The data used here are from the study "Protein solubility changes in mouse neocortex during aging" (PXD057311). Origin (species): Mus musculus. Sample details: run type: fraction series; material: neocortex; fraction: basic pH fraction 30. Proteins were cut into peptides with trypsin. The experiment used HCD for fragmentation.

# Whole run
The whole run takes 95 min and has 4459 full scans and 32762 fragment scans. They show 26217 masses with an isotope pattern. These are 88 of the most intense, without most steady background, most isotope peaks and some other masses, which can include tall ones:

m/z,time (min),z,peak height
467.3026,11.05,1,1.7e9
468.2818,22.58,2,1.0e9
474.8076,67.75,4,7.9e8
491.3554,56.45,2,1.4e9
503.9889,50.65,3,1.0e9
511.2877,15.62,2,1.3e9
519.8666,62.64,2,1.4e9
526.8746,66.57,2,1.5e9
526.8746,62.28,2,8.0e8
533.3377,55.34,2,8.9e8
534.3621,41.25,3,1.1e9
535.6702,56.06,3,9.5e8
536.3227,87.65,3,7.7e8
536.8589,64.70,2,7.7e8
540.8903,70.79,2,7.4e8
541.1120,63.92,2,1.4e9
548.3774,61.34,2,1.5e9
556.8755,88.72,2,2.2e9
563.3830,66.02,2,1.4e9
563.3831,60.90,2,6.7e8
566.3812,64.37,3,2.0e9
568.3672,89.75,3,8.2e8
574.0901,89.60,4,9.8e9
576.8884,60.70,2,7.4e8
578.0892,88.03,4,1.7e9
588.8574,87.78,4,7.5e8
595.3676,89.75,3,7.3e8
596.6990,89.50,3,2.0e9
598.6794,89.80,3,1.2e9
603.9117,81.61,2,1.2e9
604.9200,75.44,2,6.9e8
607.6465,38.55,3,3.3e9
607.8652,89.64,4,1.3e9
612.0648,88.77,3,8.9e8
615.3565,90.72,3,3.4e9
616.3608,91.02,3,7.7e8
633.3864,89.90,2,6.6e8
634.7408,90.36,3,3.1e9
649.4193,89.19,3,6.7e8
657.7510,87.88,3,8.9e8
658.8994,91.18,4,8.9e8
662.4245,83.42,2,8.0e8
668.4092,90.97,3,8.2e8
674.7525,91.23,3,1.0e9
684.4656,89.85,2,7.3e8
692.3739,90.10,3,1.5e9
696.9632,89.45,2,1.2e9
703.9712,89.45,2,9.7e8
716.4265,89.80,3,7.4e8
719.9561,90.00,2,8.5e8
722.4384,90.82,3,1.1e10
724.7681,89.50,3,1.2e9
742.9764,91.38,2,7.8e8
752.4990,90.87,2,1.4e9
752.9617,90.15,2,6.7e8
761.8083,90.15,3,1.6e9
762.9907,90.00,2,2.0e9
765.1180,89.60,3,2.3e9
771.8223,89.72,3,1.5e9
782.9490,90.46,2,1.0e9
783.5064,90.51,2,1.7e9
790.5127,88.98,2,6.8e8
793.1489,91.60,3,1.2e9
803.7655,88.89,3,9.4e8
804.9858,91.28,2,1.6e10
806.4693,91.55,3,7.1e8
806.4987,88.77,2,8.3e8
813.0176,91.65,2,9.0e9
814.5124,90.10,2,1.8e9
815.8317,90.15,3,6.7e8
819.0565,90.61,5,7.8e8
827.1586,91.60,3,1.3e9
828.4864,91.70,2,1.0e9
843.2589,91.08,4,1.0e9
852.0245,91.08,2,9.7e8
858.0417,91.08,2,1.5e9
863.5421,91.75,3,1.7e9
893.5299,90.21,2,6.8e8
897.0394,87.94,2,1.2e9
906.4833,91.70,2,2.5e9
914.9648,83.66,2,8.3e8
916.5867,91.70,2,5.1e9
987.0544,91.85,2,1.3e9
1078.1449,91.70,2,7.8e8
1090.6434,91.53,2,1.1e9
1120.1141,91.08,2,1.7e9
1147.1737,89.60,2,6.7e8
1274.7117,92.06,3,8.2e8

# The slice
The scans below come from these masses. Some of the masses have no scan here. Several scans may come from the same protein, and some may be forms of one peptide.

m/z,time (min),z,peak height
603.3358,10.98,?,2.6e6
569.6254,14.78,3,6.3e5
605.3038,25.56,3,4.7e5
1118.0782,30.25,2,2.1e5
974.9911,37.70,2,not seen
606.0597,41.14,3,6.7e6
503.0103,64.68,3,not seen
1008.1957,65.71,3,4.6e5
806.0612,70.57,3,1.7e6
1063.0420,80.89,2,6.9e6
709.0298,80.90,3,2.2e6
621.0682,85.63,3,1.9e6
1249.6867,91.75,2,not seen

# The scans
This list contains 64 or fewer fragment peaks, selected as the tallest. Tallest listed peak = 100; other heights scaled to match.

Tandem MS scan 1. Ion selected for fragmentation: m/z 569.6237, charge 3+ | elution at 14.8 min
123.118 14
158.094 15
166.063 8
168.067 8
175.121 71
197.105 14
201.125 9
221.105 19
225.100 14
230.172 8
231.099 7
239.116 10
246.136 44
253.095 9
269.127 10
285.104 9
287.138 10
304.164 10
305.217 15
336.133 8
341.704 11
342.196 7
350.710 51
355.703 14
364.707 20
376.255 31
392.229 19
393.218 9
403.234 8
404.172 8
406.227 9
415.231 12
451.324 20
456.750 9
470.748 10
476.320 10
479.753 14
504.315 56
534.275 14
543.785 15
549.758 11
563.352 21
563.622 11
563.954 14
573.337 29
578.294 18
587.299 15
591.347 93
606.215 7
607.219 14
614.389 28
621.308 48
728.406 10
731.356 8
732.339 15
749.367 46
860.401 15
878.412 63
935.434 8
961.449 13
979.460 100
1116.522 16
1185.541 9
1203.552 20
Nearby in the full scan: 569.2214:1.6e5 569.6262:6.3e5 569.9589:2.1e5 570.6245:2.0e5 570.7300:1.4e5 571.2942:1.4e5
Potential peptides:
  [+304.2071]-AQSHTEQSMVER [0.99]
Annotated peaks:
979.460,y_8
591.347,b_3
175.121,y_1
878.412,y_7
504.315,b_2
621.308,y_5
749.367,y_6
376.255,b_1
573.337,b_3-H2O
563.352,a_3
364.707,b_4(2+)
1203.552,y_10
221.105,internal HT-H2O
578.294,b_8-H2O(2+)
1116.522,y_9
587.299,b_8(2+)
732.339,y_6-NH3
860.401,y_7-H2O
543.785,b_7(2+)
305.217,tag ion
158.094,y_1-NH3
563.954,precursor-NH3(3+)
479.753,b_6(2+)
225.100,internal SH
197.105,internal SH-CO
534.275,y_4
355.703,b_4-H2O(2+)
961.449,y_8-H2O
415.231,b_5(2+)
563.622,precursor-H2O(3+)
549.758,y_9-H2O(2+)
304.164,y_2
470.748,b_6-H2O(2+)
476.320,a_2
239.116,internal HT
287.138,y_2-NH3
728.406,b_4
406.227,b_5-H2O(2+)
1185.541,y_10-H2O
731.356,y_6-H2O
403.234,y_3
231.099,internal TE

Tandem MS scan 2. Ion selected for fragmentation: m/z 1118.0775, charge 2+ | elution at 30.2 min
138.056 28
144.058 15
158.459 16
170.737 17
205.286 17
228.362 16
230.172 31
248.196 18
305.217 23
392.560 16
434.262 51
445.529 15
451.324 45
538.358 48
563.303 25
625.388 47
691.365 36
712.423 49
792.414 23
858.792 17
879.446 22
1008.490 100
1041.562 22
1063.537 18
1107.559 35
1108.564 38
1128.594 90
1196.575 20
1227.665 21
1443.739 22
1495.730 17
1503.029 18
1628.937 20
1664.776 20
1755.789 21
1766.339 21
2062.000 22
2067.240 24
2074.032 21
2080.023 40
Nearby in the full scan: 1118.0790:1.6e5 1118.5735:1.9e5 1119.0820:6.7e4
Potential peptides:
  [+304.2071]-EEQTSEVSSNQSSSK[+304.2071] [0.99]
Annotated peaks:
1008.490,b_6
1128.594,y_8
434.262,b_1
712.423,y_4
538.358,y_2
625.388,y_3
451.324,y_1
1108.564,b_7 isotope
691.365,b_3
1107.559,b_7
563.303,b_2
305.217,tag ion
792.414,b_4
1443.739,y_11
879.446,b_5
1041.562,y_7
1227.665,y_9

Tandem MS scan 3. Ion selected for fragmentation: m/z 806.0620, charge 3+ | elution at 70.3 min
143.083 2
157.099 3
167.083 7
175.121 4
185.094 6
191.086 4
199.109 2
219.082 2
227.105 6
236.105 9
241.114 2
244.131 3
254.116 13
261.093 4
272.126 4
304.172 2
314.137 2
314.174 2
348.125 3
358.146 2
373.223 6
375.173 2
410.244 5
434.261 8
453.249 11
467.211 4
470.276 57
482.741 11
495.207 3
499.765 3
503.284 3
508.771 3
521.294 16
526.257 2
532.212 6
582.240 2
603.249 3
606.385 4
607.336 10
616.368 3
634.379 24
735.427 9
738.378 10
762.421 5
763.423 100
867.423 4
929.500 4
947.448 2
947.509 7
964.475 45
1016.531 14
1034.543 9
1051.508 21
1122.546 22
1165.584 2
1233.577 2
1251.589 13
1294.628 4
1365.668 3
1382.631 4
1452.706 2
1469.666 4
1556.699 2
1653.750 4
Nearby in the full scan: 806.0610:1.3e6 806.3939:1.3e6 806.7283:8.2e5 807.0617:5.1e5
Potential peptides:
  [+304.2071]-ESLEPSSMEASPEMHPPTR [0.99]
Annotated peaks:
763.423,b_4
470.276,y_4
964.475,y_8
634.379,b_3
1122.546,y_10
1051.508,y_9
521.294,b_2
1016.531,b_7-H2O
1251.589,y_11
254.116,internal PSS-H2O
453.249,y_4-NH3
482.741,y_8(2+)
738.378,y_6
607.336,y_5
1034.543,b_7
735.427,a_4
434.261,b_1
167.083,internal PS-H2O
947.509,b_6
373.223,y_3
185.094,internal PS
227.105,internal EP
532.212,internal PSSME
606.385,a_3
867.423,y_7
175.121,y_1
1382.631,y_12
261.093,internal ME
1294.628,b_9
929.500,b_6-H2O
272.126,internal PSS
191.086,internal SM-CO
1653.750,y_15
1469.666,y_13
616.368,b_3-H2O
157.099,internal PS-CO
503.284,b_2-H2O
495.207,internal PEMH
348.125,internal SME
603.249,internal PSSMEA
1365.668,b_10
358.146,internal PEM
199.109,internal PT
1452.706,b_11
947.448,y_8-NH3
219.082,internal SM
1233.577,y_11-H2O
1165.584,b_8
1556.699,y_14
314.137,internal EPS
526.257,y_9(2+)
304.172,y_5(2+)

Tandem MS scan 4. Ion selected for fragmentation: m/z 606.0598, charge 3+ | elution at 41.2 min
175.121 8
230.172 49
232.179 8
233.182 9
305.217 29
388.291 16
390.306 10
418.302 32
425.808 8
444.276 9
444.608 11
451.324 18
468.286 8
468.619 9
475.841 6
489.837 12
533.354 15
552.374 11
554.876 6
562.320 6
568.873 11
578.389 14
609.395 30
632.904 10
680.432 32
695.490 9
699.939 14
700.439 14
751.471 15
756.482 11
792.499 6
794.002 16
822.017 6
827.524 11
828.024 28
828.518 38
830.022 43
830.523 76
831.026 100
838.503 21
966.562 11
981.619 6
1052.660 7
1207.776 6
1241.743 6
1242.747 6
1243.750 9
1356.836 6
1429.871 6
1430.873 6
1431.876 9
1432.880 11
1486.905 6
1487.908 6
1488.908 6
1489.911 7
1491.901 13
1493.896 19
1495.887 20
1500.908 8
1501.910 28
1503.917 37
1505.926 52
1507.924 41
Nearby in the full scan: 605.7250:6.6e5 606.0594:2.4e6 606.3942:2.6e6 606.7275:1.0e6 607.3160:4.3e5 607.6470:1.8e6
Potential peptides:
  [+304.2071]-IK[+304.2071]QSAAGTK[+304.2071] [0.99]
Annotated peaks:
418.302,b_1
680.432,y_4
609.395,y_3
305.217,tag ion
838.503,y_6
451.324,y_1
751.471,y_5
533.354,b_4(2+)
700.439,y_8(2+) isotope
699.939,y_8(2+)
489.837,b_3(2+)
552.374,y_2
568.873,b_5(2+)
966.562,y_7
390.306,a_1
632.904,b_7(2+)
425.808,b_2(2+)
1207.776,b_6

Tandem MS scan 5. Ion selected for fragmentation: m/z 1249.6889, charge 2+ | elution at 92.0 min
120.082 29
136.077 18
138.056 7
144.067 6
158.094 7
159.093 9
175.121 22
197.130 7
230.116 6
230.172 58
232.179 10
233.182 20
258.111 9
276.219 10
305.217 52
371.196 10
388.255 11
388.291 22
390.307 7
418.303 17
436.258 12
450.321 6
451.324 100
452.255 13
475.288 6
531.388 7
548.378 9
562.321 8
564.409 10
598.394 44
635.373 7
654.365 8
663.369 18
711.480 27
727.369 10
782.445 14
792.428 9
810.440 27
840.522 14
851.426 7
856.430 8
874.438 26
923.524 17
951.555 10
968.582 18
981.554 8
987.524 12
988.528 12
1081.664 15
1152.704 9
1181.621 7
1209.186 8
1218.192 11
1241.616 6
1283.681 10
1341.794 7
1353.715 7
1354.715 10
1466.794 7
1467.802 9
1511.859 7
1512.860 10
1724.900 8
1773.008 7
Potential peptides:
  [+304.2071]-M[+15.9949]SSTFIGNSTAIQELFK[+304.2071] [0.99]
Annotated peaks:
451.324,y_1
305.217,tag ion
598.394,y_2
120.082,F immonium
810.440,b_5-CH4SO
711.480,y_3
874.438,b_5
968.582,y_5
663.369,b_4-CH4SO
923.524,b_6-CH4SO
1081.664,y_6
840.522,y_4
452.255,b_1
988.528,b_6 isotope
987.524,b_6
1354.715,b_11-CH4SO isotope
1512.860,y_11 isotope
371.196,internal IQE
951.555,y_5-NH3
727.369,b_4
1152.704,y_7
1467.802,b_12-CH4SO isotope
856.430,b_5-H2O
562.321,b_3-CH4SO
1353.715,b_11-CH4SO
1466.794,b_12-CH4SO
1511.859,y_11
1181.621,b_9-CH4SO
475.288,b_2-CH4SO

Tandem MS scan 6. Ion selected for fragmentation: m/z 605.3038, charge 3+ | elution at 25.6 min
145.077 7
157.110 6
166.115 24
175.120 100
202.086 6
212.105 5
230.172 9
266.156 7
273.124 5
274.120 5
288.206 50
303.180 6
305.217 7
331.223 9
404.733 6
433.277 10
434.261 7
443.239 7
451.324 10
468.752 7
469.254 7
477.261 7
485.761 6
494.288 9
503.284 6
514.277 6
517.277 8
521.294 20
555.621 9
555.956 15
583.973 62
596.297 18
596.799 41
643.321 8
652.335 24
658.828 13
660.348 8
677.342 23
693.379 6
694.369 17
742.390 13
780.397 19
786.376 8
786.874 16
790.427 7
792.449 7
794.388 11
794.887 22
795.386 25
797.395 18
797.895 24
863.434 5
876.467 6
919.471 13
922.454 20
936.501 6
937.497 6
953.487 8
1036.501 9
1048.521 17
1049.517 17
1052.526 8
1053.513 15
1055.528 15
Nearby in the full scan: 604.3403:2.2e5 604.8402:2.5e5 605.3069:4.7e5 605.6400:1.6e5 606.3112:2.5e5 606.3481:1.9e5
Potential peptides:
  [+304.2071]-ESMQM[+15.9949]QVEAERR [0.99]
Annotated peaks:
175.120,y_1
583.973,precursor-CH4SO(3+)
652.335,b_3
166.115,y_2(2+)
521.294,b_2
780.397,b_4
742.390,y_6-NH3
331.223,y_2
660.348,y_5
643.321,y_5-NH3
305.217,tag ion
434.261,b_1
266.156,y_4(2+)
443.239,y_3-NH3
514.277,y_4-NH3
157.110,y_1-H2O
503.284,b_2-H2O
863.434,b_5-CH4SO

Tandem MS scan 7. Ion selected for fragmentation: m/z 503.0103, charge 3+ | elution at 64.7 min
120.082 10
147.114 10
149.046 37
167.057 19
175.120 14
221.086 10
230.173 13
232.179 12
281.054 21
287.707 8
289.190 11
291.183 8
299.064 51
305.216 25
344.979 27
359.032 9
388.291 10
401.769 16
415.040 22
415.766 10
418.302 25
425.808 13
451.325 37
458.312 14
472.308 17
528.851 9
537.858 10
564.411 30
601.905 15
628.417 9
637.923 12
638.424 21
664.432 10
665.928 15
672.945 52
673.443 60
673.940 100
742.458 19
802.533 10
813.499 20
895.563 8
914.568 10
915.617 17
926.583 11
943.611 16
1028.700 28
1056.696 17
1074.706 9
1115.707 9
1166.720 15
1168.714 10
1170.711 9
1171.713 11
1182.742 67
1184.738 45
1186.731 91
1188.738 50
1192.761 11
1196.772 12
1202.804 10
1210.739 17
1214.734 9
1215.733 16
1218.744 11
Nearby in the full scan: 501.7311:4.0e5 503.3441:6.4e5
Potential peptides:
  [+304.2071]-LRANALIK[+304.2071] [0.98]
Annotated peaks:
451.325,y_1
564.411,y_2
1028.700,a_7
418.302,b_1
305.216,tag ion
813.499,b_5-NH3
742.458,b_4-NH3
915.617,a_6
1056.696,b_7
472.308,b_6(2+)
943.611,b_6
926.583,b_6-NH3
415.766,b_5(2+)
528.851,b_7(2+)
628.417,b_3-NH3
287.707,b_2(2+)

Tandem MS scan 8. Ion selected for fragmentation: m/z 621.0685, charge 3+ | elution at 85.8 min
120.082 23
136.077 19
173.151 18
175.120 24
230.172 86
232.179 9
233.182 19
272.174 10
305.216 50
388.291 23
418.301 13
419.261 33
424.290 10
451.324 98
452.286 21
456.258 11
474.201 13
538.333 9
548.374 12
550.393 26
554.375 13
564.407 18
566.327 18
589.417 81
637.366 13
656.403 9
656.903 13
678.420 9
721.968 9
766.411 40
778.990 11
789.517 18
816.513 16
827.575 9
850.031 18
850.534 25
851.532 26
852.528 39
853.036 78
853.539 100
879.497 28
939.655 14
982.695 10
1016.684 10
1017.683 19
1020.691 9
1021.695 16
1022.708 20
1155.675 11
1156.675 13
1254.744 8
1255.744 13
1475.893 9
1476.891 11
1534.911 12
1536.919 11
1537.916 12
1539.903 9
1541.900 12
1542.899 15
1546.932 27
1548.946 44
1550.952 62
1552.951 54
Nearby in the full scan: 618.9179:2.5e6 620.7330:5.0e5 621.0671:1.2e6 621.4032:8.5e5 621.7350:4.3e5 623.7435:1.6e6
Potential peptides:
  [+304.2071]-NFAELK[+304.2071]VK[+304.2071] [0.99]
Annotated peaks:
451.324,y_1
305.216,tag ion
766.411,b_4
419.261,b_1
879.497,b_5
550.393,y_2
120.082,F immonium
566.327,b_2
656.903,b_6(2+) isotope
637.366,b_3
982.695,y_3
656.403,b_6(2+)
721.968,y_7(2+)
538.333,a_2

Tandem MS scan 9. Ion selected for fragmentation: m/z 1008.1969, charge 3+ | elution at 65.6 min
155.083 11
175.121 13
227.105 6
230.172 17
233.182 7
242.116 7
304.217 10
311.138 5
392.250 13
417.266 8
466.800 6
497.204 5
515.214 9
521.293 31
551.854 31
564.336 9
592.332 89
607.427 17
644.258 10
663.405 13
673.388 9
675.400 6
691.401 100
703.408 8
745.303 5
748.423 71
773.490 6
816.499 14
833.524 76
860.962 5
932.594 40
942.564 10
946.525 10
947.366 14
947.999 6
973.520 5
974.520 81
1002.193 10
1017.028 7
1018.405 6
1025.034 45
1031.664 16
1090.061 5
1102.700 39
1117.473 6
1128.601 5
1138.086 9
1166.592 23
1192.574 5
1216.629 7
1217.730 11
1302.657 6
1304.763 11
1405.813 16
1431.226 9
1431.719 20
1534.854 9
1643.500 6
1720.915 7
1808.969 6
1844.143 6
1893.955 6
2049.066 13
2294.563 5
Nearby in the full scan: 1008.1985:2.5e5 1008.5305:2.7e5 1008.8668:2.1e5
Potential peptides:
  [+304.2071]-SEAVGPEPGSSGEETSDAVVPEK[+304.2071]R [0.99]
Annotated peaks:
691.401,b_4
592.332,b_3
974.520,b_7
833.524,y_4
748.423,b_5
1025.034,y_17(2+)
932.594,y_5
1102.700,y_7
551.854,y_7(2+)
521.293,b_2
1166.592,y_20(2+)
607.427,y_2
1405.813,y_10
1031.664,y_6
816.499,y_4-NH3
2049.066,y_17
392.250,b_1
175.121,y_1
663.405,a_4
1304.763,y_9
1217.730,y_8
155.083,internal GP
304.217,y_2(2+)
946.525,a_7
1002.193,precursor-H2O(3+)
1534.854,y_11
673.388,b_4-H2O
515.214,internal PGSSGE
1138.086,y_19(2+)
564.336,a_3
417.266,y_4(2+)
703.408,y_10(2+)
1720.915,y_13
242.116,internal PGS
466.800,y_5(2+)
227.105,internal PE
1302.657,b_11
947.999,y_15(2+)
1128.601,b_9
860.962,y_13(2+)

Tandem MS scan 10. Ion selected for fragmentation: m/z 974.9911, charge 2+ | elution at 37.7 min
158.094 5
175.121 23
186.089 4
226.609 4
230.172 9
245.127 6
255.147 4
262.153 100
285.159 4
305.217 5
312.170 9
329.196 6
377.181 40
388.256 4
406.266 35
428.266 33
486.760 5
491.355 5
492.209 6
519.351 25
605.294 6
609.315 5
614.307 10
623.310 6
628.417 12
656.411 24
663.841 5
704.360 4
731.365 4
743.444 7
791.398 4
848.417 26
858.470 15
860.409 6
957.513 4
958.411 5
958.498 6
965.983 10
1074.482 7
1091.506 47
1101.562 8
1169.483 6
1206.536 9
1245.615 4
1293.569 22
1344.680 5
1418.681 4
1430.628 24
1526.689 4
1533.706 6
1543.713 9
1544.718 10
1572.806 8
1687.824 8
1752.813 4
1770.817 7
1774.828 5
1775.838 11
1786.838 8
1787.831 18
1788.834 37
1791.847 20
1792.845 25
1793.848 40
Potential peptides:
  [+304.2071]-TLHSDNEGSVIDDSR [0.99]
Annotated peaks:
262.153,y_2
1091.506,y_10
377.181,y_3
406.266,b_1
848.417,y_8
519.351,b_2
656.411,b_3
1430.628,y_13
175.121,y_1
1293.569,y_12
858.470,b_5
628.417,a_3
1544.718,y_14 isotope
965.983,precursor-H2O(2+)
614.307,b_9-H2O(2+)
1206.536,y_11
1543.713,y_14
1101.562,b_7
1687.824,b_13
1572.806,b_12
743.444,b_4
1074.482,y_10-NH3
245.127,y_2-NH3
623.310,b_9(2+)
492.209,y_4
605.294,y_5
305.217,tag ion
491.355,a_2
663.841,b_10-H2O(2+)
1344.680,b_10
158.094,y_1-NH3
791.398,y_7
1526.689,y_14-NH3
704.360,y_6
1245.615,b_9

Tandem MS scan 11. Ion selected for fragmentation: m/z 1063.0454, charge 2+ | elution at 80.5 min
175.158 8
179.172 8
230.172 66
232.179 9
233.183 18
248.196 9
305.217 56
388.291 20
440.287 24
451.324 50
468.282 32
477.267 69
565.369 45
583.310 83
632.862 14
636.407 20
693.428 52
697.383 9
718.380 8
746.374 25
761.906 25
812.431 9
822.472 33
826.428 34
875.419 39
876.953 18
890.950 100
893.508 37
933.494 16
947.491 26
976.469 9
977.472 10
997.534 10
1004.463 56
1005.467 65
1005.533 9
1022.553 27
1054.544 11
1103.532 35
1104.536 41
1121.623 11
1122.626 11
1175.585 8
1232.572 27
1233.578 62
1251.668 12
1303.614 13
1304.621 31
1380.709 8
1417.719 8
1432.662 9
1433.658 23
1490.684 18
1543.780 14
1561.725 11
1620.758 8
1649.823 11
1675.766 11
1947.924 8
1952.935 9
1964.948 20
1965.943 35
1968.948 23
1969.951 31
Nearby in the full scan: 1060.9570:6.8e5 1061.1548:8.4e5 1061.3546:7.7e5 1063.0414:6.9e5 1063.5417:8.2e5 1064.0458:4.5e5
Potential peptides:
  [+304.2071]-YDYEEVEAEGANK[+304.2071] [0.99]
Annotated peaks:
583.310,b_2
1005.467,b_5 isotope
1004.463,b_5
305.217,tag ion
693.428,y_4
451.324,y_1
565.369,y_2
1104.536,b_6 isotope
875.419,b_4
893.508,y_6
1103.532,b_6
822.472,y_5
468.282,b_1
1232.572,b_7
1022.553,y_7
746.374,b_3
440.287,a_1
636.407,y_3
1303.614,b_8
1122.626,y_8 isotope
1121.623,y_8
977.472,a_5 isotope
1432.662,b_9
976.469,a_5
1005.533,y_7-NH3
718.380,a_3

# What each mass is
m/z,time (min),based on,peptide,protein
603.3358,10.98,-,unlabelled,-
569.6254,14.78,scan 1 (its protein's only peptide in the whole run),[+304.2071]-AQSHTEQSMVER,N4bp1 (rests on one peptide)
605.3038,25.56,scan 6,[+304.2071]-ESMQM[+15.9949]QVEAERR,Stoml2
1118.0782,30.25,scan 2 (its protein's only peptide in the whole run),[+304.2071]-EEQTSEVSSNQSSSK[+304.2071],Trappc12 (rests on one peptide)
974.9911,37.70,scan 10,[+304.2071]-TLHSDNEGSVIDDSR,Aip
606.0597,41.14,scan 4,[+304.2071]-IK[+304.2071]QSAAGTK[+304.2071],Pfkm
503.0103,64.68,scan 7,[+304.2071]-LRANALIK[+304.2071],Tomm70
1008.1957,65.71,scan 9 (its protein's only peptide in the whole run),[+304.2071]-SEAVGPEPGSSGEETSDAVVPEK[+304.2071]R,Fam13c (rests on one peptide)
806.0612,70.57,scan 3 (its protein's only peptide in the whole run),[+304.2071]-ESLEPSSMEASPEMHPPTR,Begain (rests on one peptide)
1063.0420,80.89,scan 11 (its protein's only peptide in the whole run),[+304.2071]-YDYEEVEAEGANK[+304.2071],Pgm1 (rests on one peptide)
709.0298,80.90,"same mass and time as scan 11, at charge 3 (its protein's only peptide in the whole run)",[+304.2071]-YDYEEVEAEGANK[+304.2071],Pgm1 (rests on one peptide)
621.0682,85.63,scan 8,[+304.2071]-NFAELK[+304.2071]VK[+304.2071],Rpl7
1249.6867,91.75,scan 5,[+304.2071]-M[+15.9949]SSTFIGNSTAIQELFK[+304.2071],Tubb3